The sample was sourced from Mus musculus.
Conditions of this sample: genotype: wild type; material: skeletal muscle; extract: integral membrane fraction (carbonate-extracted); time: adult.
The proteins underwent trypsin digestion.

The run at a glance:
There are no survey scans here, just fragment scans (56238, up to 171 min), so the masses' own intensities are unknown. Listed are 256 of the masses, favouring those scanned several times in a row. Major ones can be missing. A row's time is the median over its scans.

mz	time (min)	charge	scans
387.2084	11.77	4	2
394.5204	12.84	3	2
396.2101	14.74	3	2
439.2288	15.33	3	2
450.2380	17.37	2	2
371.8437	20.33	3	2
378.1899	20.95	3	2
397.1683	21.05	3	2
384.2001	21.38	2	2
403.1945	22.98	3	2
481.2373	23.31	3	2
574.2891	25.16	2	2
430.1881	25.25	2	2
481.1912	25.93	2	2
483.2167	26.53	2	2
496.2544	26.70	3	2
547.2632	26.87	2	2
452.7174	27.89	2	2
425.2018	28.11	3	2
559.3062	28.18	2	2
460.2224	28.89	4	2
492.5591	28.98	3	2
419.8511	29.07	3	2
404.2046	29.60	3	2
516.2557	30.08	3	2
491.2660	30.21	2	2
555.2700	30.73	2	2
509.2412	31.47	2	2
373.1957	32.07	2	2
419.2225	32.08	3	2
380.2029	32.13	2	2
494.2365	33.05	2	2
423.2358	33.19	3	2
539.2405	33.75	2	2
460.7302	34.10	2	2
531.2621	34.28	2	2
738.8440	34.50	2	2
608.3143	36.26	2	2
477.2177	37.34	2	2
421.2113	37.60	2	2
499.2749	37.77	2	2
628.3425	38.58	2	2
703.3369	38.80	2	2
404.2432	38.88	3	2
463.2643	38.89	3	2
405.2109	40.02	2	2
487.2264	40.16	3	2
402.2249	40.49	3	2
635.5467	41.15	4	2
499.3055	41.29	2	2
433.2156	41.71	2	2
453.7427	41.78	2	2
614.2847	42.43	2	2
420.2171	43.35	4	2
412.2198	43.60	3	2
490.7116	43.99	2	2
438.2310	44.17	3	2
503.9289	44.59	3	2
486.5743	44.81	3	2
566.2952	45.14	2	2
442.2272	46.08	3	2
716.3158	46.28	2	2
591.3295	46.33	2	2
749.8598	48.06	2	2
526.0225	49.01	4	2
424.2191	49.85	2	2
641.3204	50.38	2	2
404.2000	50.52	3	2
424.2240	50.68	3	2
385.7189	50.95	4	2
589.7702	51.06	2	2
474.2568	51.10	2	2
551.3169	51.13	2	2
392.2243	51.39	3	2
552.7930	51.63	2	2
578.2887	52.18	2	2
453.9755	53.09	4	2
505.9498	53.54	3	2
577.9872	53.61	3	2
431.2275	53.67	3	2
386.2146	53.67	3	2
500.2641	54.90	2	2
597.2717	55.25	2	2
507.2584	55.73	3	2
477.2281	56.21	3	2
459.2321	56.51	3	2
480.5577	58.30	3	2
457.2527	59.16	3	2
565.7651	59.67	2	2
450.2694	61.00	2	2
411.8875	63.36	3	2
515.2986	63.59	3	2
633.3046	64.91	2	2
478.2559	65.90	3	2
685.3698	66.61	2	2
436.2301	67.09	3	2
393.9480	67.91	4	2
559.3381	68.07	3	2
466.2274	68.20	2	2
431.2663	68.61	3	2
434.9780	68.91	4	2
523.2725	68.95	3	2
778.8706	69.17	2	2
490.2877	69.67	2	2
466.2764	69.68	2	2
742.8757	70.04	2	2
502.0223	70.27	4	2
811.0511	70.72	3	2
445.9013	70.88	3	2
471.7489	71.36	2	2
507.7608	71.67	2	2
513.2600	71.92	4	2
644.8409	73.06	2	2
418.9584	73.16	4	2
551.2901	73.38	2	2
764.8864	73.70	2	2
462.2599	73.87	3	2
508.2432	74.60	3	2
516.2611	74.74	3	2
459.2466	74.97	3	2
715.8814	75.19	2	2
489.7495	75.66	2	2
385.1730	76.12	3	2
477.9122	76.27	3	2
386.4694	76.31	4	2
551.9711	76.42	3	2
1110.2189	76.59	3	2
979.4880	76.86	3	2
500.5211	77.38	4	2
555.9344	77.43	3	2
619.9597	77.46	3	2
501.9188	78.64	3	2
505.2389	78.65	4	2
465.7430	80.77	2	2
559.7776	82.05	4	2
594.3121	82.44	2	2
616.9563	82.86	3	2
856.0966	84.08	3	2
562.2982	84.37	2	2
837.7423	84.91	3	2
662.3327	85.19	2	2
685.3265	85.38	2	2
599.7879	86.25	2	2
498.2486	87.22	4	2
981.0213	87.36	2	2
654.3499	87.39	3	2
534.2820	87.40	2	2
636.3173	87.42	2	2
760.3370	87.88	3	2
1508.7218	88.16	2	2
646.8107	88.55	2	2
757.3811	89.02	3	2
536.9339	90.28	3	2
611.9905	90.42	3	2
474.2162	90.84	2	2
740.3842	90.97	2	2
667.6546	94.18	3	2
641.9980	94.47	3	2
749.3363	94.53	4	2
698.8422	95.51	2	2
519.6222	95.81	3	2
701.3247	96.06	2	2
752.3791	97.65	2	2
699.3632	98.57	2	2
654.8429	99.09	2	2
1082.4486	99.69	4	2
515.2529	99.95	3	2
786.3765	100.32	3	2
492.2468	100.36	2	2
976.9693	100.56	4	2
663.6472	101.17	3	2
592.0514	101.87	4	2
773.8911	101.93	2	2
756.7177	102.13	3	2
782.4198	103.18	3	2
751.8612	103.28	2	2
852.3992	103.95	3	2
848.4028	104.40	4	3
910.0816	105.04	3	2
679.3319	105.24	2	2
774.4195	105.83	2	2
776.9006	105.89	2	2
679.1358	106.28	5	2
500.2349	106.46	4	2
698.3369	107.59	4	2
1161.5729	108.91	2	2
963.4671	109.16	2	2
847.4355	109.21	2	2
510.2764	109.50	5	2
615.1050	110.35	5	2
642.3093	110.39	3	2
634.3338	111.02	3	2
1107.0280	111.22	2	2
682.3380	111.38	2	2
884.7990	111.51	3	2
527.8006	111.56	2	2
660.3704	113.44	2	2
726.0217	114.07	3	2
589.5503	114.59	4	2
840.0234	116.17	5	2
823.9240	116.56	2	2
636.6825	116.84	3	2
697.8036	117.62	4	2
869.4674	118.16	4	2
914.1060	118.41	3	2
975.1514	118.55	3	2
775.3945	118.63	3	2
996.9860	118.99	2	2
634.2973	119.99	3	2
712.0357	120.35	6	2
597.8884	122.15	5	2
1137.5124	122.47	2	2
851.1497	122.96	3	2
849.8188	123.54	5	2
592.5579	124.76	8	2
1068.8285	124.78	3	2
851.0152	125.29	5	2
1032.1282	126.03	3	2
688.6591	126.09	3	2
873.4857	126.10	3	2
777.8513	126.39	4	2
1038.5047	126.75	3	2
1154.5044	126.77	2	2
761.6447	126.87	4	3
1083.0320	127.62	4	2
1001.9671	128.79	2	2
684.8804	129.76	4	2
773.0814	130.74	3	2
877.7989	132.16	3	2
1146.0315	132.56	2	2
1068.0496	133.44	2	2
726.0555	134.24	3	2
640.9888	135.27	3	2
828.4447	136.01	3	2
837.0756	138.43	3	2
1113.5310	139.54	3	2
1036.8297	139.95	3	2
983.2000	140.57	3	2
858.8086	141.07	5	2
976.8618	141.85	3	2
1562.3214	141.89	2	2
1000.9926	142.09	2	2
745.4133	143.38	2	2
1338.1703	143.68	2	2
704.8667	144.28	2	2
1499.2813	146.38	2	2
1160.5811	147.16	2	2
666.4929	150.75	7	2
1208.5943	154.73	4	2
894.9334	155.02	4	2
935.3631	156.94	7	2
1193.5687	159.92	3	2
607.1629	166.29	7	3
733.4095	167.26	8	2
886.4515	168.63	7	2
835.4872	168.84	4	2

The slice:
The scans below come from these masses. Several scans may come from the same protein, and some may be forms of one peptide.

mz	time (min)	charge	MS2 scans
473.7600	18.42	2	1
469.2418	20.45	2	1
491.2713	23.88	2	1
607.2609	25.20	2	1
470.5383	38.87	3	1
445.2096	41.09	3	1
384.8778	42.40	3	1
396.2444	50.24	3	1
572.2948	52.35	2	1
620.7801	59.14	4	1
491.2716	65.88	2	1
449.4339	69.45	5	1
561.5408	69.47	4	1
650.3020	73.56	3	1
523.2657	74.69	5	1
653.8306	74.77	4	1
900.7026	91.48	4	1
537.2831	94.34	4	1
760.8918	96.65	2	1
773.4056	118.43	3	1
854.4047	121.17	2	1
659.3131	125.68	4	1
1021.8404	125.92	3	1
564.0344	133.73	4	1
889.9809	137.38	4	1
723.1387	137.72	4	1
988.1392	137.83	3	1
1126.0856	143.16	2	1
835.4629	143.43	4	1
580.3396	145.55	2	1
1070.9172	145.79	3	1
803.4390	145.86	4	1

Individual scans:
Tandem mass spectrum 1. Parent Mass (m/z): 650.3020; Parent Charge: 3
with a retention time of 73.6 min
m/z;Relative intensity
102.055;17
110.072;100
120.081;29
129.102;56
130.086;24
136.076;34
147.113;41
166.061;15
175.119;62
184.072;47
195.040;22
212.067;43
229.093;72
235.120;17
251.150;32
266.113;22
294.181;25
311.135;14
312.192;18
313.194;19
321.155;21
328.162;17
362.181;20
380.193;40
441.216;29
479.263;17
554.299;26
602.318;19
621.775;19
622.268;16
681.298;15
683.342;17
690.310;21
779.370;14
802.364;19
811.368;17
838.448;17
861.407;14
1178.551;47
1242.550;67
Candidate peptides:
  NNVEIHPTSNC(+57.02)EIM(+15.99)FK | 99%
Protein: Titin (Ttn, A2ASS6)
Labelled peaks:
| m/z | ion |
|---|---|
| 102.055 | Imm-E |
| 110.072 | Imm-H |
| 120.081 | Imm-F |
| 129.102 | y1-H2O |
| 130.086 | y1-NH3 |
| 147.113 | y1 |
| 212.067 | b2-NH3 |
| 229.093 | b2 |
| 235.120 | internal HP |
| 251.150 | internal IH |
| 294.181 | y2 |
| 311.135 | b3-NH3 |
| 328.162 | b3 |
| 362.181 | internal EIH-H2O |
| 380.193 | internal EIH |
| 441.216 | y3 |
| 479.263 | internal VEIH |
| 554.299 | y4 |
| 621.775 | y10++ |
| 681.298 | y11-H2O++ |
| 683.342 | y5 |
| 690.310 | y11++ |
| 779.370 | y6-CH4SO |
| 802.364 | y13-H2O++ |
| 811.368 | y13++ |
| 1178.551 | y10-CH4SO |
| 1242.550 | y10 |

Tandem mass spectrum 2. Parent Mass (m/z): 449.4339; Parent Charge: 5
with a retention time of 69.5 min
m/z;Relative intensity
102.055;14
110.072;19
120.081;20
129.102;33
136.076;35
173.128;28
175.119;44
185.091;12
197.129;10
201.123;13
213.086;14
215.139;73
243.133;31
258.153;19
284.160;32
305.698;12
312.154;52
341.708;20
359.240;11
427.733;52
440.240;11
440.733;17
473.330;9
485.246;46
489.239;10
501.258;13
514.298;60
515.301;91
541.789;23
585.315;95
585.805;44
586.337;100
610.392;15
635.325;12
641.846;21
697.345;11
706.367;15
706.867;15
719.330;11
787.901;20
Candidate peptides:
  LEPSNKYEISIDGDRHTLR | 99%
Protein: Titin (Ttn, A2ASS6)
Labelled peaks:
| m/z | ion |
|---|---|
| 102.055 | Imm-E |
| 110.072 | Imm-H |
| 136.076 | Imm-Y |
| 173.128 | internal IS-CO |
| 175.119 | y1 |
| 185.091 | internal PS |
| 201.123 | internal IS |
| 215.139 | a2 |
| 243.133 | b2 |
| 341.708 | y5++ |
| 427.733 | y7++ |
| 485.246 | y8++ |
| 541.789 | y9++ |
| 635.325 | y16+++ |
| 641.846 | y11++ |
| 706.367 | y12++ |
| 706.867 | y12++ iso1 |
| 787.901 | y13++ |

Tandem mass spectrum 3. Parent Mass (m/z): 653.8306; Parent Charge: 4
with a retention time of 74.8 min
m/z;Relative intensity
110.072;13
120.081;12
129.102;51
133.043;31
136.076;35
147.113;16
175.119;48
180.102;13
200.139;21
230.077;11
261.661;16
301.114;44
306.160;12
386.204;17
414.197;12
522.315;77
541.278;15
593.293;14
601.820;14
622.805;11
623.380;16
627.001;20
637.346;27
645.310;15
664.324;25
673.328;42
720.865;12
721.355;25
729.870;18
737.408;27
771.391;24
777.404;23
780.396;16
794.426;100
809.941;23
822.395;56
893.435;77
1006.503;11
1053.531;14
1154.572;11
Candidate peptides:
  DNKEIRPGGNYTITC(+57.02)VGNTPHLR | 90%
Protein: Titin (Ttn, A2ASS6)
Labelled peaks:
| m/z | ion |
|---|---|
| 110.072 | Imm-H |
| 133.043 | Imm-C(cam) |
| 136.076 | Imm-Y |
| 175.119 | y1 |
| 230.077 | b2 |
| 261.661 | y4++ |
| 522.315 | y4 |
| 541.278 | b10++ |
| 622.805 | b11++ |
| 664.324 | b12-H2O++ |
| 673.328 | b12++ |
| 720.865 | b13-H2O++ |
| 721.355 | b13-NH3++ |
| 729.870 | b13++ |
| 737.408 | y6 |
| 771.391 | b14-H2O++ |
| 777.404 | y7-NH3 |
| 780.396 | b14++ |
| 794.426 | y7 |
| 1053.531 | y9 |
| 1154.572 | y10 |

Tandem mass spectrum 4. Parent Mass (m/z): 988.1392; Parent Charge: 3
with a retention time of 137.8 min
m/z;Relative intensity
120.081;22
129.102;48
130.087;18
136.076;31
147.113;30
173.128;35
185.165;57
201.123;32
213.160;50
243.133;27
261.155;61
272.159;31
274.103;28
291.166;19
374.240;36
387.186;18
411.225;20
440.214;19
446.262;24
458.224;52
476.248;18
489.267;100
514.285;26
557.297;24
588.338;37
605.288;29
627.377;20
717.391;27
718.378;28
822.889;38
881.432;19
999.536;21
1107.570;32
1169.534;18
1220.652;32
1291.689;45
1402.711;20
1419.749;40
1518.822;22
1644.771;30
Candidate peptides:
  SAILEILSSTVEDSGQYNC(+71.04)YIENASGK | 40%
Protein: Titin (Ttn, A2ASS6), if the peptide is right
Labelled peaks:
| m/z | ion |
|---|---|
| 129.102 | y1-H2O |
| 130.087 | y1-NH3 |
| 136.076 | Imm-Y |
| 147.113 | y1 |
| 272.159 | b3 |
| 291.166 | y3 |
| 476.248 | y5 |
| 514.285 | b5 |
| 605.288 | y6 |
| 627.377 | b6 |
| 718.378 | y7 |
| 881.432 | y8 |
| 1169.534 | y10 |

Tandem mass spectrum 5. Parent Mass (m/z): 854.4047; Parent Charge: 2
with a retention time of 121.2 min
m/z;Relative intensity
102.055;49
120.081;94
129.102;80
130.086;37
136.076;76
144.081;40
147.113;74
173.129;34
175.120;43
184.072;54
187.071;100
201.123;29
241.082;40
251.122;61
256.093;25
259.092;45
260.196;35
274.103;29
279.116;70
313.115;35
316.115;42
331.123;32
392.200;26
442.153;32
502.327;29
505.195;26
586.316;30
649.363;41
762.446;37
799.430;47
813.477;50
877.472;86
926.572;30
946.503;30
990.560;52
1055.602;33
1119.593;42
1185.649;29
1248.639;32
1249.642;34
Candidate peptides:
  GSGEEEEIDIM(+15.99)ELLK | 99%
Protein: Titin (Ttn, A2ASS6)
Labelled peaks:
| m/z | ion |
|---|---|
| 102.055 | Imm-E |
| 129.102 | y1-H2O |
| 130.086 | y1-NH3 |
| 147.113 | y1 |
| 184.072 | b3-H2O |
| 256.093 | internal SGE-H2O |
| 260.196 | y2 |
| 274.103 | internal SGE |
| 313.115 | b4-H2O |
| 316.115 | internal GEE |
| 331.123 | b4 |
| 442.153 | b5-H2O |
| 502.327 | y4 |
| 505.195 | internal DIM(+15.99)E |
| 649.363 | y5 |
| 762.446 | y6 |
| 813.477 | y7-CH4SO |
| 877.472 | y7 |
| 990.560 | y8 |
| 1055.602 | y9-CH4SO |
| 1119.593 | y9 |
| 1248.639 | y10 |
| 1249.642 | y10 iso1 |

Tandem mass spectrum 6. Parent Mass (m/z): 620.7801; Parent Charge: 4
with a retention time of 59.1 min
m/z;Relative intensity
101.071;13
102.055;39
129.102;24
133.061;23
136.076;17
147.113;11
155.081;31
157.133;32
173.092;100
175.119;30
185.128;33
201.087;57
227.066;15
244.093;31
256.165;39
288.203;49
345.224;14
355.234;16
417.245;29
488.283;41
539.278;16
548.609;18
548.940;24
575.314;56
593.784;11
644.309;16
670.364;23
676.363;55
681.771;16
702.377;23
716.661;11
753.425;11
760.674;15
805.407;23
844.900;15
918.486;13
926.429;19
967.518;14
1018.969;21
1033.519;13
Candidate peptides:
  AEDQGQYTC(+57.02)KHEDLETSAELR | 99%
Protein: Titin (Ttn, A2ASS6)
Labelled peaks:
| m/z | ion |
|---|---|
| 101.071 | Imm-Q |
| 102.055 | Imm-E |
| 136.076 | Imm-Y |
| 173.092 | a2 |
| 175.119 | y1 |
| 201.087 | b2 |
| 244.093 | internal DQ |
| 288.203 | y2 |
| 417.245 | y3 |
| 488.283 | y4 |
| 575.314 | y5 |
| 676.363 | y6 |
| 760.674 | y19+++ |
| 805.407 | y7 |
| 844.900 | y14++ |
| 918.486 | y8 |
| 926.429 | y15++ |
| 1018.969 | y17++ |
| 1033.519 | y9 |

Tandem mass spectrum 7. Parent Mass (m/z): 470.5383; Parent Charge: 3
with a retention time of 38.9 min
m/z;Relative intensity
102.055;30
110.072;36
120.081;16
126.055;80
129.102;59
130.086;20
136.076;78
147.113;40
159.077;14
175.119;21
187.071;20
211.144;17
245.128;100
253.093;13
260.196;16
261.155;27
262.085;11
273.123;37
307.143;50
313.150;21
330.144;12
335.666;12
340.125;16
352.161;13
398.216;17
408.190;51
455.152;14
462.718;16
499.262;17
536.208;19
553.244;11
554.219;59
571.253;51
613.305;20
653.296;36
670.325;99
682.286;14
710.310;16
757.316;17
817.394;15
Candidate peptides:
  VDHSDVGEYTC(+57.02)K | 99%
Protein: Titin (Ttn, A2ASS6)
Labelled peaks:
| m/z | ion |
|---|---|
| 102.055 | Imm-E |
| 110.072 | Imm-H |
| 129.102 | y1-H2O |
| 130.086 | y1-NH3 |
| 136.076 | Imm-Y |
| 147.113 | y1 |
| 159.077 | internal GE-CO |
| 187.071 | internal GE |
| 253.093 | internal DH |
| 262.085 | internal TC(+57.02) |
| 307.143 | y2 |
| 340.125 | internal DHS |
| 352.161 | b3 |
| 408.190 | y3 |
| 455.152 | internal DHSD |
| 536.208 | b5-H2O |
| 553.244 | y4-H2O |
| 554.219 | b5 |
| 571.253 | y4 |
| 682.286 | y5-H2O |
| 710.310 | b7 |
| 757.316 | y6 |

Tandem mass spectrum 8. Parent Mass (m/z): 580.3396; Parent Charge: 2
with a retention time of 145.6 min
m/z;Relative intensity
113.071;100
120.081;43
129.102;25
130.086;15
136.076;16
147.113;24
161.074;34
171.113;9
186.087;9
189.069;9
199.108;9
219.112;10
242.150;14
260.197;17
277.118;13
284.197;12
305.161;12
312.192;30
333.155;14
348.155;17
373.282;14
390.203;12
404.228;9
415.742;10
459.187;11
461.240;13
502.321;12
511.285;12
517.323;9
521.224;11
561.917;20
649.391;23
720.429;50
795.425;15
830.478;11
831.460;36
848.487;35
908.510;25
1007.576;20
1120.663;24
Candidate peptides:
  (+27.99)-GLLQAFELLK | 90%
Protein: Titin (Ttn, A2ASS6)
Labelled peaks:
| m/z | ion |
|---|---|
| 120.081 | Imm-F |
| 129.102 | y1-H2O |
| 130.086 | y1-NH3 |
| 147.113 | y1 |
| 171.113 | a2 |
| 199.108 | b2 |
| 219.112 | internal AF |
| 242.150 | internal LQ |
| 260.197 | y2 |
| 277.118 | internal FE |
| 284.197 | a3 |
| 312.192 | b3 |
| 348.155 | internal AFE |
| 373.282 | y3 |
| 390.203 | internal FEL |
| 415.742 | y7-H2O++ |
| 461.240 | internal AFEL |
| 502.321 | y4 |
| 511.285 | b5 |
| 649.391 | y5 |
| 720.429 | y6 |
| 830.478 | y7-H2O |
| 831.460 | y7-NH3 |
| 848.487 | y7 |

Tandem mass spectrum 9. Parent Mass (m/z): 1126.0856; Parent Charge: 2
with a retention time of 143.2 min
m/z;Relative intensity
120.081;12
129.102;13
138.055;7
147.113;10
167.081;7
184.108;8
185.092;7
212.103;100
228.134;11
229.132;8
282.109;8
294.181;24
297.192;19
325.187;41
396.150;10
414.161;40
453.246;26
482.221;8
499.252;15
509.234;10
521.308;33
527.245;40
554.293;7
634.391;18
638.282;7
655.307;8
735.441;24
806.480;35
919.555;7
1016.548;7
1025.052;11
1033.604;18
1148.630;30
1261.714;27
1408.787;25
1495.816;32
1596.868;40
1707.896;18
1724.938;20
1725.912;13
Candidate peptides:
  DSPNIQTSFLDNIATLNIFK | 99%
Protein: Titin (Ttn, A2ASS6)
Labelled peaks:
| m/z | ion |
|---|---|
| 120.081 | Imm-F |
| 129.102 | y1-H2O |
| 147.113 | y1 |
| 167.081 | internal SP-H2O |
| 184.108 | internal PN-CO |
| 185.092 | internal SP |
| 212.103 | internal PN |
| 228.134 | internal NI |
| 282.109 | b3-H2O |
| 294.181 | y2 |
| 325.187 | internal PNI |
| 396.150 | b4-H2O |
| 414.161 | b4 |
| 453.246 | internal PNIQ |
| 499.252 | a5 |
| 509.234 | b5-H2O |
| 521.308 | y4 |
| 527.245 | b5 |
| 554.293 | internal PNIQT |
| 634.391 | y5 |
| 638.282 | b6-NH3 |
| 655.307 | b6 |
| 735.441 | y6 |
| 806.480 | y7 |
| 919.555 | y8 |
| 1016.548 | y18-NH3++ |
| 1025.052 | y18++ |
| 1033.604 | y9 |
| 1148.630 | y10 |
| 1261.714 | y11 |
| 1408.787 | y12 |
| 1495.816 | y13 |
| 1596.868 | y14 |
| 1707.896 | y15-NH3 |
| 1724.938 | y15 |

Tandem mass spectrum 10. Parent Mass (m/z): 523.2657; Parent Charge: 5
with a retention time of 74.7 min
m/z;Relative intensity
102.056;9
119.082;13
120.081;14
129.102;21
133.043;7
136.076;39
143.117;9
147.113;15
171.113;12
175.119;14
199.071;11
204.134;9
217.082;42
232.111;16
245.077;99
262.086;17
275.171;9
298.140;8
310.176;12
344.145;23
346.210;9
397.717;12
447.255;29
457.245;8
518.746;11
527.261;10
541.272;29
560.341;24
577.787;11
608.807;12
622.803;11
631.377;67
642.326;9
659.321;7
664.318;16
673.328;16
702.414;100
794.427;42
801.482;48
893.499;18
The same neutral mass as scan 3, at another charge and at about the same time. The peaks in common include that scan's b10++, b11++, b12++, y1 and y7.
Candidate peptides:
  DNKEIRPGGNYTITC(+57.02)VGNTPHLR | 90%
Protein: Titin (Ttn, A2ASS6)
Labelled peaks:
| m/z | ion |
|---|---|
| 102.056 | Imm-E |
| 133.043 | Imm-C(cam) |
| 136.076 | Imm-Y |
| 175.119 | y1 |
| 397.717 | y7++ |
| 447.255 | y8++ |
| 518.746 | y9-NH3++ |
| 527.261 | y9++ |
| 541.272 | b10++ |
| 577.787 | y10++ |
| 622.803 | b11++ |
| 664.318 | b12-H2O++ |
| 673.328 | b12++ |
| 794.427 | y7 |
| 893.499 | y8 |

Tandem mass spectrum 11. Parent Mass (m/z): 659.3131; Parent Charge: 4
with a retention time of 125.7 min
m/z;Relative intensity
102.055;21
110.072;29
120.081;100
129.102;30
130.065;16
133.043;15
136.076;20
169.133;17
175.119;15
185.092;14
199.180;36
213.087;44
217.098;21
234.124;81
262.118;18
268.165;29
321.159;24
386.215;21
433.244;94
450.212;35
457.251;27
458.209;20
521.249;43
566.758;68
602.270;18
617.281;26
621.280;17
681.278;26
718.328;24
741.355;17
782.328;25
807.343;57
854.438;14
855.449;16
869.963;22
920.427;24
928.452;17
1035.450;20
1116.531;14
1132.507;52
Candidate peptides:
  NFDTSLHIFNLEAPDIGEYHC(+71.04)K | 40%
Protein: Titin (Ttn, A2ASS6), if the peptide is right
Labelled peaks:
| m/z | ion |
|---|---|
| 102.055 | Imm-E |
| 110.072 | Imm-H |
| 120.081 | Imm-F |
| 129.102 | y1-H2O |
| 136.076 | Imm-Y |
| 185.092 | internal PD-CO |
| 213.087 | internal PD |
| 234.124 | a2 |
| 262.118 | b2 |
| 321.159 | y2 |
| 566.758 | y9++ |
| 602.270 | y10++ |
| 621.280 | y4 |
| 807.343 | y6 |
| 920.427 | y7 |
| 928.452 | b8 |
| 1035.450 | y8 |
| 1132.507 | y9 |

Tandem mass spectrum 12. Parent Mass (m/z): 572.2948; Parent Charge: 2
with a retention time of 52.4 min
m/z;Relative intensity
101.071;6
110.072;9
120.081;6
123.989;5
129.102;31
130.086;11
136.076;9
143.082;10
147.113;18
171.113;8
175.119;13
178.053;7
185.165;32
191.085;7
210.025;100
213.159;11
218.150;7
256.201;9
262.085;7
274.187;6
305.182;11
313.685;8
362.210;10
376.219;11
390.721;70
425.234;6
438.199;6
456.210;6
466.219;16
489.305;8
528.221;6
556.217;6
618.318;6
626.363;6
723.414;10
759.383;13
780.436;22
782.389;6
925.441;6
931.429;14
Candidate peptides:
  LVC(+47.98)GPHIASAK | 90%
Protein: Titin (Ttn, A2ASS6)
Labelled peaks:
| m/z | ion |
|---|---|
| 110.072 | Imm-H |
| 129.102 | y1-H2O |
| 130.086 | y1-NH3 |
| 147.113 | y1 |
| 185.165 | a2 |
| 213.159 | b2 |
| 218.150 | y2 |
| 305.182 | y3 |
| 313.685 | y6++ |
| 362.210 | y7++ |
| 376.219 | y4 |
| 390.721 | y8++ |
| 466.219 | y9++ |
| 489.305 | y5 |
| 626.363 | y6 |
| 723.414 | y7 |
| 780.436 | y8 |
| 931.429 | y9 |

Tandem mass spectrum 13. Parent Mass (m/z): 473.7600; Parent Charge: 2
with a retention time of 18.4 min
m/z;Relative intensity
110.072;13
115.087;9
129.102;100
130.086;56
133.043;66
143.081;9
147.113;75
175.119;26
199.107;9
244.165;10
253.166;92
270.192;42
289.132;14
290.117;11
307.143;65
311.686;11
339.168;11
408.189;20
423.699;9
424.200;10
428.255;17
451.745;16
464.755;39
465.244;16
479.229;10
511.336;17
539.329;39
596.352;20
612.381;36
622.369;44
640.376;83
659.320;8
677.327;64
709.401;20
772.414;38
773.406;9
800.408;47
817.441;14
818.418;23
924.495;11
Candidate peptides:
  LRPTATC(+57.02)K | 99%
Protein: Titin (Ttn, A2ASS6)
Labelled peaks:
| m/z | ion |
|---|---|
| 129.102 | y1-H2O |
| 130.086 | y1-NH3 |
| 133.043 | Imm-C(cam) |
| 147.113 | y1 |
| 199.107 | internal PT |
| 253.166 | b2-NH3 |
| 270.192 | b2 |
| 289.132 | y2-H2O |
| 290.117 | y2-NH3 |
| 307.143 | y2 |
| 311.686 | b6-H2O++ |
| 339.168 | y6++ |
| 408.189 | y3 |
| 464.755 | parent-H2O++ |
| 465.244 | parent-NH3++ |
| 479.229 | y4 |
| 511.336 | a5 |
| 539.329 | b5 |
| 612.381 | a6 |
| 622.369 | b6-H2O |
| 640.376 | b6 |
| 659.320 | y6-H2O |
| 677.327 | y6 |
| 772.414 | a7 |
| 800.408 | b7 |

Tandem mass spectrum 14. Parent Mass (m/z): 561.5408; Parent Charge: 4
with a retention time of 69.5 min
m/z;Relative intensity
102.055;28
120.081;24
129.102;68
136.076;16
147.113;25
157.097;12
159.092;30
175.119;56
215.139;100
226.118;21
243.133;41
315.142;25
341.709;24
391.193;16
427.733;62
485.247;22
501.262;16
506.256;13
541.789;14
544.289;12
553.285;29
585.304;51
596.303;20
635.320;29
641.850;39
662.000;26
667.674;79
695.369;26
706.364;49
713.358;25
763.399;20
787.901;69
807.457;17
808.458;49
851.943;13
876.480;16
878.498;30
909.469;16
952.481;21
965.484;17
Same neutral mass as scan 2, in a different charge state and at about the same time. The peaks in common include that scan's y5++, y7++, y8++, y9++, y11++, y12++, y13++ and y16+++.
Candidate peptides:
  LEPSNKYEISIDGDRHTLR | 99%
Protein: Titin (Ttn, A2ASS6)
Labelled peaks:
| m/z | ion |
|---|---|
| 102.055 | Imm-E |
| 136.076 | Imm-Y |
| 175.119 | y1 |
| 215.139 | a2 |
| 243.133 | b2 |
| 341.709 | y5++ |
| 427.733 | y7++ |
| 485.247 | y8++ |
| 541.789 | y9++ |
| 585.304 | y10++ |
| 635.320 | y16+++ |
| 641.850 | y11++ |
| 667.674 | y17+++ |
| 706.364 | y12++ |
| 787.901 | y13++ |
| 851.943 | y14++ |
| 952.481 | y16++ |

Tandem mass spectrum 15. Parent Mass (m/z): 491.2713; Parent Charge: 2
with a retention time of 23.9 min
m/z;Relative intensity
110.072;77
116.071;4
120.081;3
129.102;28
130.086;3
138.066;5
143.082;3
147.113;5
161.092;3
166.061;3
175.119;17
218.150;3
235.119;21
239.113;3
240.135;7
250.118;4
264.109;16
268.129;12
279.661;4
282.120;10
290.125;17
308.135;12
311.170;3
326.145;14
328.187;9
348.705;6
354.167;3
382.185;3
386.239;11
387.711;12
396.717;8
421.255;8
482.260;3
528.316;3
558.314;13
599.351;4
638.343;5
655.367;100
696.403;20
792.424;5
Candidate peptides:
  EK(+27.99)PAAAPAAK | 20%
  (+27.99)-EKPAAAPAAK | 15%
Protein: Titin (Ttn, A2ASS6), if the peptide is right
Labelled peaks (best match):
| m/z | ion |
|---|---|
| 129.102 | y1-H2O |
| 130.086 | y1-NH3 |
| 147.113 | y1 |
| 218.150 | y2 |
| 268.129 | b2-H2O |
| 348.705 | y8++ |
| 386.239 | y4 |
| 528.316 | y6 |
| 599.351 | y7 |
| 696.403 | y8 |

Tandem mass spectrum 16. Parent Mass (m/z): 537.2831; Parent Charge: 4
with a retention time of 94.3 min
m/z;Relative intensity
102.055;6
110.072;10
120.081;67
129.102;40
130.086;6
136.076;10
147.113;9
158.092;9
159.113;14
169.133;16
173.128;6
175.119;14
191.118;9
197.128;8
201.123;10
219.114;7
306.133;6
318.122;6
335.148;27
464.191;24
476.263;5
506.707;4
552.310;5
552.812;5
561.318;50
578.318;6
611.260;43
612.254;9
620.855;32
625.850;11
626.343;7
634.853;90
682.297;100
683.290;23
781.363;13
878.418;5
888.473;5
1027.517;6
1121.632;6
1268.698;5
Candidate peptides:
  KLKDVHETLGFPVAFEC(+57.02)R | 99%
Protein: Titin (Ttn, A2ASS6)
Labelled peaks:
| m/z | ion |
|---|---|
| 102.055 | Imm-E |
| 110.072 | Imm-H |
| 120.081 | Imm-F |
| 158.092 | y1-NH3 |
| 169.133 | internal PV-CO |
| 175.119 | y1 |
| 191.118 | internal AF-CO |
| 197.128 | internal PV |
| 219.114 | internal AF |
| 306.133 | y4++ |
| 318.122 | y2-NH3 |
| 335.148 | y2 |
| 464.191 | y3 |
| 476.263 | b8++ |
| 552.310 | b10-H2O++ |
| 552.812 | b10-H2O++ iso1 |
| 561.318 | b10++ |
| 611.260 | y4 |
| 625.850 | b11-H2O++ |
| 626.343 | b11-NH3++ |
| 634.853 | b11++ |
| 682.297 | y5 |
| 781.363 | y6 |
| 878.418 | y7 |
| 1121.632 | b10 |
| 1268.698 | b11 |

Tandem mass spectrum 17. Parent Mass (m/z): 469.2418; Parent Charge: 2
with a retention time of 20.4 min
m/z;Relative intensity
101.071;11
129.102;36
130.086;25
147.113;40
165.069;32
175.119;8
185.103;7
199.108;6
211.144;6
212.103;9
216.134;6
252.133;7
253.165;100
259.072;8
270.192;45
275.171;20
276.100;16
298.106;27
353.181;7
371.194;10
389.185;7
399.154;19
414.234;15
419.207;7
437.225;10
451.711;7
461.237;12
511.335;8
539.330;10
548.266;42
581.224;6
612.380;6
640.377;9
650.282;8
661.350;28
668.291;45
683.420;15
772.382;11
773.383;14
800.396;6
Relative to scan 13, the neutral mass is about 9.04 Da lighter. Shared peaks include that scan's b2, b5, b6 and y1. Moved by the same mass: that scan's y2 to 298.106, y3 to 399.154, y6 to 668.291.
Candidate peptides:
  LRPTATC(+47.98)K | 90%
Protein: Titin (Ttn, A2ASS6)
Labelled peaks:
| m/z | ion |
|---|---|
| 129.102 | y1-H2O |
| 130.086 | y1-NH3 |
| 147.113 | y1 |
| 199.108 | internal PT |
| 253.165 | b2-NH3 |
| 270.192 | b2 |
| 298.106 | y2 |
| 371.194 | internal PTAT |
| 399.154 | y3 |
| 511.335 | a5 |
| 539.330 | b5 |
| 612.380 | a6 |
| 640.377 | b6 |
| 650.282 | y6-H2O |
| 668.291 | y6 |

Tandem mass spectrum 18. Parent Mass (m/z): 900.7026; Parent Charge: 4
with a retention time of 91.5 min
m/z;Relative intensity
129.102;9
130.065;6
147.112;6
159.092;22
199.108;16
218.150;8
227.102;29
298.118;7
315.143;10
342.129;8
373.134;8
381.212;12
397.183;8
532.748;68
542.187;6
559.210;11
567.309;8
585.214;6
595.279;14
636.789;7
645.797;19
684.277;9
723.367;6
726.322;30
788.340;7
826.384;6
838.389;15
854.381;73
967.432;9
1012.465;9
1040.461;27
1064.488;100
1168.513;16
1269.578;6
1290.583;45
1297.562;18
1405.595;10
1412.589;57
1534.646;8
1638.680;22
Candidate peptides: no reliable match

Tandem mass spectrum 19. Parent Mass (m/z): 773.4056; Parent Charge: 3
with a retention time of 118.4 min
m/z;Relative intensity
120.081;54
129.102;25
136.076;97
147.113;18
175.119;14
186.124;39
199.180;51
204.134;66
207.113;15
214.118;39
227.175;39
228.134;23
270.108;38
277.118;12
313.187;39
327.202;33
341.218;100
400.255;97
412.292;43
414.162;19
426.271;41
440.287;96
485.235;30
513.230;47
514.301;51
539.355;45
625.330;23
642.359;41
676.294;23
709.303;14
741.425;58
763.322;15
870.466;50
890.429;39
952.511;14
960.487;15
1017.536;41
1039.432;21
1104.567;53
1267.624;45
Candidate peptides:
  IINVVPGDSGVYSFEVQNPVGK | 99%
Protein: Titin (Ttn, A2ASS6)
Labelled peaks:
| m/z | ion |
|---|---|
| 120.081 | Imm-F |
| 129.102 | y1-H2O |
| 136.076 | Imm-Y |
| 147.113 | y1 |
| 186.124 | y2-H2O |
| 199.180 | a2 |
| 204.134 | y2 |
| 214.118 | internal NV |
| 227.175 | b2 |
| 228.134 | internal IN |
| 270.108 | internal PGD |
| 277.118 | internal FE |
| 313.187 | internal NVV |
| 327.202 | internal INV |
| 341.218 | b3 |
| 400.255 | y4 |
| 412.292 | a4 |
| 414.162 | internal PGDSG |
| 426.271 | internal INVV |
| 440.287 | b4 |
| 513.230 | internal PGDSGV |
| 514.301 | y5 |
| 539.355 | b5 |
| 625.330 | y6-NH3 |
| 642.359 | y6 |
| 741.425 | y7 |
| 870.466 | y8 |
| 890.429 | y17++ |
| 952.511 | b10 |
| 1017.536 | y9 |
| 1104.567 | y10 |
| 1267.624 | y11 |

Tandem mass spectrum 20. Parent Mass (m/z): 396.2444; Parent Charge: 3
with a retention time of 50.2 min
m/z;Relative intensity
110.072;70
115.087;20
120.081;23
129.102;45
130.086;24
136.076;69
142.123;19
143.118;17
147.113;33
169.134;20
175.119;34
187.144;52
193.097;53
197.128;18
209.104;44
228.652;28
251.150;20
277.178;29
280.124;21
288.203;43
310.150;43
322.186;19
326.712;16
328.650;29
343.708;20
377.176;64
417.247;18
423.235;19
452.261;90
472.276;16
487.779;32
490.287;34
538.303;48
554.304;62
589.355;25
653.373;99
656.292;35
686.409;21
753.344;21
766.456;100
Candidate peptides:
  KKPFPVETLK | 99%
Protein: Titin (Ttn, A2ASS6)
Labelled peaks:
| m/z | ion |
|---|---|
| 120.081 | Imm-F |
| 129.102 | b2++ |
| 130.086 | y1-NH3 |
| 147.113 | y1 |
| 343.708 | y6++ |
| 472.276 | y4-H2O |
| 490.287 | y4 |
| 589.355 | y5 |
| 686.409 | y6 |
Further peaks fit a co-eluting peptide: ITAHLVHELR (3+, m/z 396.90): y1 175.119, y2 288.203, y3 417.247, b4 423.235, y4 554.304, y5 653.373, y6 766.456

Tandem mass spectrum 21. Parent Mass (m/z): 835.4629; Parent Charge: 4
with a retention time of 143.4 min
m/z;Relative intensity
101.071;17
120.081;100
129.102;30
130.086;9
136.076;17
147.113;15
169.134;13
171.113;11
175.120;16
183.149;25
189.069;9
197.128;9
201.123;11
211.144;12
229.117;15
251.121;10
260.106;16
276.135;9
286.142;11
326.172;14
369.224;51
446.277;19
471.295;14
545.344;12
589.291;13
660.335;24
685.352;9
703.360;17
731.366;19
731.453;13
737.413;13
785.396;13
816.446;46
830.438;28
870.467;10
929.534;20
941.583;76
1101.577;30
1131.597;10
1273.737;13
Candidate peptides:
  KLSDASTLIGDPVELQAVVEGFQPISVVWLK | 90%
Protein: Titin (Ttn, A2ASS6)
Labelled peaks:
| m/z | ion |
|---|---|
| 101.071 | Imm-Q |
| 120.081 | Imm-F |
| 129.102 | y1-H2O |
| 130.086 | y1-NH3 |
| 147.113 | y1 |
| 169.134 | internal PV-CO |
| 171.113 | internal IG |
| 183.149 | internal PI-CO |
| 197.128 | internal PV |
| 201.123 | internal LS |
| 211.144 | internal PI |
| 229.117 | internal VE |
| 276.135 | internal FQ |
| 286.142 | internal IGD |
| 326.172 | internal PVE |
| 446.277 | y3 |
| 471.295 | y8++ |
| 545.344 | y4 |
| 685.352 | b7-H2O |
| 703.360 | b7 |
| 816.446 | b8 |
| 929.534 | b9 |
| 941.583 | y8 |
| 1101.577 | b11 |
| 1273.737 | y11 |

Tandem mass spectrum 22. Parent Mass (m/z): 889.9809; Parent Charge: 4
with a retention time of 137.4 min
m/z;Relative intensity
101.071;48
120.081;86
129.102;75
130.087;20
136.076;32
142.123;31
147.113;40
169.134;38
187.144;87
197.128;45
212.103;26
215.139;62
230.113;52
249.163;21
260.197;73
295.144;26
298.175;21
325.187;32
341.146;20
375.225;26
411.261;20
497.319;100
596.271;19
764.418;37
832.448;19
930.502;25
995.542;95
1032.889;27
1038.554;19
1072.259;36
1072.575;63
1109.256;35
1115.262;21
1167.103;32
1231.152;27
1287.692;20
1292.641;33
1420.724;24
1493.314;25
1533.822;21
Candidate peptides:
  LTQTEPVTLIKDIENQTVLKDNDAIFEIDIK | 90%
Protein: Titin (Ttn, A2ASS6)
Labelled peaks:
| m/z | ion |
|---|---|
| 101.071 | Imm-Q |
| 120.081 | Imm-F |
| 129.102 | y1-H2O |
| 130.087 | y1-NH3 |
| 147.113 | y1 |
| 187.144 | a2 |
| 197.128 | b2-H2O |
| 212.103 | internal TQ-H2O |
| 215.139 | b2 |
| 230.113 | internal TQ |
| 260.197 | y2 |
| 298.175 | internal PVT |
| 325.187 | b3-H2O |
| 375.225 | y3 |
| 411.261 | internal PVTL |
| 764.418 | y6 |
| 995.542 | y26+++ |
| 1038.554 | y27+++ |
| 1072.259 | y28+++ |
| 1167.103 | y20++ |
| 1231.152 | y21++ |
| 1287.692 | y22++ |
| 1292.641 | y11 |
| 1420.724 | y12 |
| 1533.822 | y13 |

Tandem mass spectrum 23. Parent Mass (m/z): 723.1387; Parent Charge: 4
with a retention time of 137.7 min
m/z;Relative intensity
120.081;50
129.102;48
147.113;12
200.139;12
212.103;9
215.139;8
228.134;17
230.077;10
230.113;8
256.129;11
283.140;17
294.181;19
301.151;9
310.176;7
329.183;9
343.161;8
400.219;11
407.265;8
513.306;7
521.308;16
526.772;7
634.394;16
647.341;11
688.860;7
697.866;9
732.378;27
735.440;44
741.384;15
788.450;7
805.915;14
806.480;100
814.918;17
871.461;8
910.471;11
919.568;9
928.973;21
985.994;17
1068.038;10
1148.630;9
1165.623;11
Relative to scan 9, the neutral mass is about 638.37 Da heavier. The peaks in common include that scan's y1, y2, y4, y5, y6, y7, y8 and y10. Moved by the same mass: that scan's b5 to 1165.623 (b11 here).
Candidate peptides:
  DGKPLKDSPNIQTSFLDNIATLNIFK | 99%
Protein: Titin (Ttn, A2ASS6)
Labelled peaks:
| m/z | ion |
|---|---|
| 120.081 | Imm-F |
| 129.102 | y1-H2O |
| 147.113 | y1 |
| 200.139 | internal NI-CO |
| 212.103 | internal PN |
| 215.139 | internal TL |
| 228.134 | internal NI |
| 230.077 | internal DN |
| 230.113 | internal QT |
| 283.140 | b3-H2O |
| 294.181 | y2 |
| 301.151 | b3 |
| 329.183 | internal TLN |
| 343.161 | internal LDN |
| 400.219 | internal NIAT |
| 407.265 | y3 |
| 521.308 | y4 |
| 526.772 | b10++ |
| 634.394 | y5 |
| 647.341 | b12++ |
| 688.860 | b13-H2O++ |
| 697.866 | b13++ |
| 732.378 | b14-H2O++ |
| 735.440 | y6 |
| 741.384 | b14++ |
| 805.915 | b15-H2O++ |
| 806.480 | y7 |
| 814.918 | b15++ |
| 871.461 | b16++ |
| 919.568 | y8 |
| 928.973 | b17++ |
| 985.994 | b18++ |
| 1148.630 | y10 |
| 1165.623 | b11 |

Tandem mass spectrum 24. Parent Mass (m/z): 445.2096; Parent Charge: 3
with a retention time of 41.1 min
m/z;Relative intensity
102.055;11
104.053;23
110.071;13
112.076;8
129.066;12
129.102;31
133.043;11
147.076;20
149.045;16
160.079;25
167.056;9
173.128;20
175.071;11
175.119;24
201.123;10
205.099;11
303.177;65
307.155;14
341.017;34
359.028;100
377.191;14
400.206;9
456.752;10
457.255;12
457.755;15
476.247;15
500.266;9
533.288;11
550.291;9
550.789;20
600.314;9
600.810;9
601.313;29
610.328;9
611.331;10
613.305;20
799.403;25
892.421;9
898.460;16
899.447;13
Candidate peptides:
  SSC(+57.02)TVSVHVSDR | 99%
Protein: Titin (Ttn, A2ASS6)
Labelled peaks:
| m/z | ion |
|---|---|
| 110.071 | Imm-H |
| 133.043 | Imm-C(cam) |
| 147.076 | a2 |
| 175.071 | b2 |
| 175.119 | y1 |
| 307.155 | y5++ |
| 400.206 | y7++ |
| 476.247 | y4 |
| 500.266 | y9++ |
| 613.305 | y5 |
| 799.403 | y7 |

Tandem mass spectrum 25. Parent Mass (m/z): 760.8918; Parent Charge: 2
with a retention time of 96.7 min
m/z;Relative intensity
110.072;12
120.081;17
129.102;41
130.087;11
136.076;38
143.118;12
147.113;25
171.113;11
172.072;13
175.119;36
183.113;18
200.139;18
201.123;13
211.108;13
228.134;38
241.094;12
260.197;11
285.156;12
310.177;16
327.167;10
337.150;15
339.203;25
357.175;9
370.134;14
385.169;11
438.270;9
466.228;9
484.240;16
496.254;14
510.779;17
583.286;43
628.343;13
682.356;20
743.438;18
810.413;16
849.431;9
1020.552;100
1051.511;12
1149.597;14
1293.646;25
Candidate peptides:
  INGSEPLQVSWYK | 99%
Protein: Titin (Ttn, A2ASS6)
Labelled peaks:
| m/z | ion |
|---|---|
| 129.102 | y1-H2O |
| 130.087 | y1-NH3 |
| 136.076 | Imm-Y |
| 147.113 | y1 |
| 172.072 | internal NG |
| 200.139 | a2 |
| 211.108 | b2-NH3 |
| 228.134 | b2 |
| 285.156 | b3 |
| 310.177 | y2 |
| 339.203 | internal PLQ |
| 438.270 | internal PLQV |
| 496.254 | y3 |
| 510.779 | y8++ |
| 583.286 | y4 |
| 682.356 | y5 |
| 810.413 | y6 |
| 1020.552 | y8 |
| 1149.597 | y9 |
| 1293.646 | y11 |

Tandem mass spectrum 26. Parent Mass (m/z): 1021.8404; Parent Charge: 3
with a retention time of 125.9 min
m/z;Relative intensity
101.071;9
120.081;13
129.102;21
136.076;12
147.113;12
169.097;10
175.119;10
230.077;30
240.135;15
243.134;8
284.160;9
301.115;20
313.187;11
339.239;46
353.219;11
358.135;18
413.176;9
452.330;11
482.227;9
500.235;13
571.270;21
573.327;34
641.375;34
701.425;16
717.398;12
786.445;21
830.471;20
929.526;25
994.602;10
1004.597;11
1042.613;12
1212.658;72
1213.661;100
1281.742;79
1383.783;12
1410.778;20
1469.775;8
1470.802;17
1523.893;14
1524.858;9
Candidate peptides:
  NDAGMQEC(+57.02)YATLSVLEPAAIVEKPESIK | 90%
Protein: Titin (Ttn, A2ASS6)
Labelled peaks:
| m/z | ion |
|---|---|
| 101.071 | Imm-Q |
| 129.102 | y1-H2O |
| 136.076 | Imm-Y |
| 147.113 | y1 |
| 169.097 | internal PA |
| 230.077 | b2 |
| 240.135 | internal PAA |
| 243.134 | internal LE |
| 301.115 | b3 |
| 353.219 | internal PAAI |
| 358.135 | b4 |
| 573.327 | y5 |
| 641.375 | y12++ |
| 701.425 | y6 |
| 830.471 | y7 |
| 929.526 | y8 |
| 1042.613 | y9 |
| 1281.742 | y12 |
| 1410.778 | y13 |

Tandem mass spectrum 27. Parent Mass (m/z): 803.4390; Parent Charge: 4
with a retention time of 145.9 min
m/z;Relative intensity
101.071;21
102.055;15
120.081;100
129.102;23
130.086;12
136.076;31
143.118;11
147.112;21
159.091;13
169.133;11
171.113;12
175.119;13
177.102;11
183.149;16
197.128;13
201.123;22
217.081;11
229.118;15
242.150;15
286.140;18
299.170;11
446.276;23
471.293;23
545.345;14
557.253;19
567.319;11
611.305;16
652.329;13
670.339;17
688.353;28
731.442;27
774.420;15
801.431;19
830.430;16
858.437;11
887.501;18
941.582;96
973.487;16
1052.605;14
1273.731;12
Compared with scan 21, the neutral mass is about 128.10 Da lighter. Shared peaks include that scan's y1, y3, y4, y8, y8++ and y11. Moved by the same mass: scan 21's b8 to 688.353 (b7 here), b9 to 801.431 (b8 here), b11 to 973.487 (b10 here).
Candidate peptides:
  LSDASTLIGDPVELQAVVEGFQPISVVWLK | 90%
Protein: Titin (Ttn, A2ASS6)
Labelled peaks:
| m/z | ion |
|---|---|
| 101.071 | Imm-Q |
| 102.055 | Imm-E |
| 120.081 | Imm-F |
| 129.102 | y1-H2O |
| 130.086 | y1-NH3 |
| 143.118 | internal IG-CO |
| 147.112 | y1 |
| 159.091 | Imm-W |
| 169.133 | internal PV-CO |
| 171.113 | internal IG |
| 197.128 | internal PV |
| 201.123 | b2 |
| 229.118 | internal VE |
| 242.150 | internal LQ |
| 286.140 | internal IGD |
| 299.170 | internal QAV |
| 446.276 | y3 |
| 471.293 | y8++ |
| 545.345 | y4 |
| 557.253 | b6-H2O |
| 670.339 | b7-H2O |
| 688.353 | b7 |
| 731.442 | y6 |
| 801.431 | b8 |
| 941.582 | y8 |
| 973.487 | b10 |
| 1052.605 | y9-NH3 |
| 1273.731 | y11 |

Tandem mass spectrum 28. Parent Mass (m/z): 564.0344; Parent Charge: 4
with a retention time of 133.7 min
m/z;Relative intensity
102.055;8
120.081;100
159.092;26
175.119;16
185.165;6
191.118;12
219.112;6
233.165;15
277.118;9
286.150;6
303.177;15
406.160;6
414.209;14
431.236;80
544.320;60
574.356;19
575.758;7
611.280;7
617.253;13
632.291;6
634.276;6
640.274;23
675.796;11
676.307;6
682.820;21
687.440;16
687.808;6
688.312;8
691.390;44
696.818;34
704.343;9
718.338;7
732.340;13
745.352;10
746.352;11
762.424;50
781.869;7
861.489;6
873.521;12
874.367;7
Candidate peptides:
  SERDEKEFEELVAFIQQR | 99%
Protein: Titin (Ttn, A2ASS6)
Labelled peaks:
| m/z | ion |
|---|---|
| 102.055 | Imm-E |
| 120.081 | Imm-F |
| 175.119 | y1 |
| 191.118 | internal AF-CO |
| 219.112 | internal AF |
| 277.118 | internal EF |
| 286.150 | y2-NH3 |
| 303.177 | y2 |
| 406.160 | internal EFE |
| 414.209 | y3-NH3 |
| 431.236 | y3 |
| 544.320 | y4 |
| 575.758 | b9++ |
| 617.253 | b5 |
| 640.274 | b10++ |
| 687.808 | b11-H2O++ |
| 688.312 | b11-H2O++ iso1 |
| 691.390 | y5 |
| 696.818 | b11++ |
| 745.352 | b6 |
| 746.352 | b12++ |
| 762.424 | y6 |
| 781.869 | b13++ |
| 861.489 | y7 |

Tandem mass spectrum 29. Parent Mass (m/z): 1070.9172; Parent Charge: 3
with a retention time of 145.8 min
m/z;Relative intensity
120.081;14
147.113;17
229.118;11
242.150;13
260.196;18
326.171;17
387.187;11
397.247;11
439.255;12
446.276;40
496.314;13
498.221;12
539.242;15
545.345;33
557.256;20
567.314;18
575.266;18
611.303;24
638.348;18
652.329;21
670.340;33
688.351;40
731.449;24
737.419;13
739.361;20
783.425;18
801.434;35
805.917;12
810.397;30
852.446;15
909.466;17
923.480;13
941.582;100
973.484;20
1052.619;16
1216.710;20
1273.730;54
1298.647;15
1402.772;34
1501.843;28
The same neutral mass as scan 27, in a different charge state and at about the same time. Shared peaks include scan 27's b8, b10, y1, y3, y4, y6, y8 and y11.
Candidate peptides:
  LSDASTLIGDPVELQAVVEGFQPISVVWLK | 99%
Protein: Titin (Ttn, A2ASS6)
Labelled peaks:
| m/z | ion |
|---|---|
| 120.081 | Imm-F |
| 147.113 | y1 |
| 229.118 | internal VE |
| 242.150 | internal LQ |
| 260.196 | y2 |
| 326.171 | internal PVE |
| 387.187 | b4 |
| 397.247 | internal PISV |
| 439.255 | internal PVEL |
| 446.276 | y3 |
| 496.314 | internal PISVV |
| 545.345 | y4 |
| 557.256 | b6-H2O |
| 567.314 | internal PVELQ |
| 575.266 | b6 |
| 638.348 | internal PVELQA |
| 670.340 | b7-H2O |
| 688.351 | b7 |
| 731.449 | y6 |
| 783.425 | b8-H2O |
| 801.434 | b8 |
| 941.582 | y8 |
| 973.484 | b10 |
| 1052.619 | y9-NH3 |
| 1216.710 | y10 |
| 1273.730 | y11 |
| 1298.647 | b13 |
| 1402.772 | y12 |
| 1501.843 | y13 |

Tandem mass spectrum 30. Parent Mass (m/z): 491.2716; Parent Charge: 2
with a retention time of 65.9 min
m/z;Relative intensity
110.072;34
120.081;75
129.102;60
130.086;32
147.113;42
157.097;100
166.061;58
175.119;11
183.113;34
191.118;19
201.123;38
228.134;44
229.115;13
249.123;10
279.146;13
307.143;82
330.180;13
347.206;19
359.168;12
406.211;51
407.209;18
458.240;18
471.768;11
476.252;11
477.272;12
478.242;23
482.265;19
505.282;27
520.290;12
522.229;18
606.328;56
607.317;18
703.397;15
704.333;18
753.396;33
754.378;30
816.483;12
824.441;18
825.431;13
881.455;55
Candidate peptides:
  (+27.99)-HLQDVTLK | 85%
Protein: Titin (Ttn, A2ASS6)
Labelled peaks:
| m/z | ion |
|---|---|
| 110.072 | Imm-H |
| 129.102 | y1-H2O |
| 130.086 | y1-NH3 |
| 147.113 | y1 |
| 166.061 | b1 |
| 279.146 | b2 |
| 407.209 | b3 |
| 482.265 | parent-H2O++ |
| 522.229 | b4 |
| 703.397 | y6 |
| 704.333 | b6-H2O |
| 816.483 | y7 |
Further peaks fit a co-eluting peptide: VGAFTVVC(+57.02)K (2+, m/z 490.77): b2 157.097, b3 228.134, y2 307.143, y3 406.211, b5 476.252, y4 505.282, y5 606.328, y6 753.396, y8 881.455

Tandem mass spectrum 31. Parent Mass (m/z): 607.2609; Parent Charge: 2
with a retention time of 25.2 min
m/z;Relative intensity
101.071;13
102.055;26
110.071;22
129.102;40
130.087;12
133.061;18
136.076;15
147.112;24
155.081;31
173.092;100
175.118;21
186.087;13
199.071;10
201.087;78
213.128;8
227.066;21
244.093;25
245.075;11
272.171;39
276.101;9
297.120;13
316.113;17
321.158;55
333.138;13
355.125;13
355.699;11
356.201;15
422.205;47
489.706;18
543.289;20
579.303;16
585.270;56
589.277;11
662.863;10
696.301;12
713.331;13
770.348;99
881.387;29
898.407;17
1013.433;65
Candidate peptides:
  AEDQGQYTC(+71.04)K | 90%
Protein: Titin (Ttn, A2ASS6)
Labelled peaks:
| m/z | ion |
|---|---|
| 101.071 | Imm-Q |
| 102.055 | Imm-E |
| 129.102 | y1-H2O |
| 130.087 | y1-NH3 |
| 136.076 | Imm-Y |
| 147.112 | y1 |
| 173.092 | a2 |
| 186.087 | internal QG |
| 201.087 | b2 |
| 227.066 | internal ED-H2O |
| 244.093 | internal DQ |
| 245.075 | internal ED |
| 276.101 | internal TC(+71.04) |
| 316.113 | b3 |
| 321.158 | y2 |
| 422.205 | y3 |
| 585.270 | y4 |
| 696.301 | y5-NH3 |
| 713.331 | y5 |
| 770.348 | y6 |
| 881.387 | y7-NH3 |
| 898.407 | y7 |
| 1013.433 | y8 |

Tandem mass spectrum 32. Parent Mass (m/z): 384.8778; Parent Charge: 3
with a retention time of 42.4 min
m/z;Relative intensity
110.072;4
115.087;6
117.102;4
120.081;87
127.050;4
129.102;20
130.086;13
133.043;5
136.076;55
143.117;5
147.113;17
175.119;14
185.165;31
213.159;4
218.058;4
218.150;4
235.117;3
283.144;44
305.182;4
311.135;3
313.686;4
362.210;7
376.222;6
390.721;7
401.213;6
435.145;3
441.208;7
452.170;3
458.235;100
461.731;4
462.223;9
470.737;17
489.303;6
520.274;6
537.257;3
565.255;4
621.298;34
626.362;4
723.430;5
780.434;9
Against scan 12, this peptide measures about 9.04 Da heavier. Shared peaks include scan 12's y3, y4, y5, y6, y6++, y7++, y8 and y8++. Shifted by that mass, divided by the ion's charge: that scan's y9++ to 470.737.
Candidate peptides:
  LVC(+57.02)GPHIASAK | 99%
Protein: Titin (Ttn, A2ASS6)
Labelled peaks:
| m/z | ion |
|---|---|
| 110.072 | Imm-H |
| 129.102 | y1-H2O |
| 130.086 | y1-NH3 |
| 133.043 | Imm-C(cam) |
| 147.113 | y1 |
| 185.165 | a2 |
| 213.159 | b2 |
| 218.150 | y2 |
| 305.182 | y3 |
| 313.686 | y6++ |
| 362.210 | y7++ |
| 376.222 | y4 |
| 390.721 | y8++ |
| 452.170 | internal C(+57.02)GPH |
| 461.731 | y9-H2O++ |
| 462.223 | y9-NH3++ |
| 470.737 | y9++ |
| 489.303 | y5 |
| 520.274 | y10++ |
| 626.362 | y6 |
| 780.434 | y8 |

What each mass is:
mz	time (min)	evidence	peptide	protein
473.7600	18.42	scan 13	LRPTATC(+57.02)K	Ttn
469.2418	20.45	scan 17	LRPTATC(+47.98)K	Ttn
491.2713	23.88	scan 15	EK(+27.99)PAAAPAAK (only a guess)	Ttn, if the peptide is right
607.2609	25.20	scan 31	AEDQGQYTC(+71.04)K	Ttn
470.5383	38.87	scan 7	VDHSDVGEYTC(+57.02)K	Ttn
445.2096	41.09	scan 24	SSC(+57.02)TVSVHVSDR	Ttn
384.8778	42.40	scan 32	LVC(+57.02)GPHIASAK	Ttn
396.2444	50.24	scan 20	KKPFPVETLK	Ttn
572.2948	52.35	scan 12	LVC(+47.98)GPHIASAK	Ttn
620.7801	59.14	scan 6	AEDQGQYTC(+57.02)KHEDLETSAELR	Ttn
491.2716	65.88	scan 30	(+27.99)-HLQDVTLK	Ttn
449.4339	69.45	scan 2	LEPSNKYEISIDGDRHTLR	Ttn
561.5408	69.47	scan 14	LEPSNKYEISIDGDRHTLR	Ttn
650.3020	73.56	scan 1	NNVEIHPTSNC(+57.02)EIM(+15.99)FK	Ttn
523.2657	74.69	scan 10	DNKEIRPGGNYTITC(+57.02)VGNTPHLR	Ttn
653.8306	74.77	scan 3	DNKEIRPGGNYTITC(+57.02)VGNTPHLR	Ttn
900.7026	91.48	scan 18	no label	-
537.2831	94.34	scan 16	KLKDVHETLGFPVAFEC(+57.02)R	Ttn
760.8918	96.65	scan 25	INGSEPLQVSWYK	Ttn
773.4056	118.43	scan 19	IINVVPGDSGVYSFEVQNPVGK	Ttn
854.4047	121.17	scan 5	GSGEEEEIDIM(+15.99)ELLK	Ttn
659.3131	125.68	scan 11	NFDTSLHIFNLEAPDIGEYHC(+71.04)K (only a guess)	Ttn, if the peptide is right
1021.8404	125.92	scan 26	NDAGMQEC(+57.02)YATLSVLEPAAIVEKPESIK	Ttn
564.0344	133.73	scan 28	SERDEKEFEELVAFIQQR	Ttn
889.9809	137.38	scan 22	LTQTEPVTLIKDIENQTVLKDNDAIFEIDIK	Ttn
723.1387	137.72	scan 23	DGKPLKDSPNIQTSFLDNIATLNIFK	Ttn
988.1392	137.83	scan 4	SAILEILSSTVEDSGQYNC(+71.04)YIENASGK (only a guess)	Ttn, if the peptide is right
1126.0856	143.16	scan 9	DSPNIQTSFLDNIATLNIFK	Ttn
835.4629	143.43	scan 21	KLSDASTLIGDPVELQAVVEGFQPISVVWLK	Ttn
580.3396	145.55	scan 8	(+27.99)-GLLQAFELLK	Ttn
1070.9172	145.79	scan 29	LSDASTLIGDPVELQAVVEGFQPISVVWLK	Ttn
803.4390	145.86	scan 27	LSDASTLIGDPVELQAVVEGFQPISVVWLK	Ttn

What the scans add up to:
- Scans 1, 2, 3, 5, 6, 7, 8, 9, 10, 12, 13, 14, 16, 17, 19, 20, 21, 22, 23, 24, 25, 26, 27, 28, 29, 30, 31 and 32: 23 peptides of Titin (Ttn, A2ASS6). These scans cover residues 7195-7217, 7444-7474, 7614-7625, 7970-7981, 8009-8039, 8291-8300, 8457-8484, 8533-8554, 8889-8896, 8981-9006, 9174-9189, 9458-9472, 9493-9502, 9520-9568, 9585-9603, 9617-9627, 9638-9645 and 9696-9716 of its 35213 residues. Scans 4, 11 and 15 may belong here too.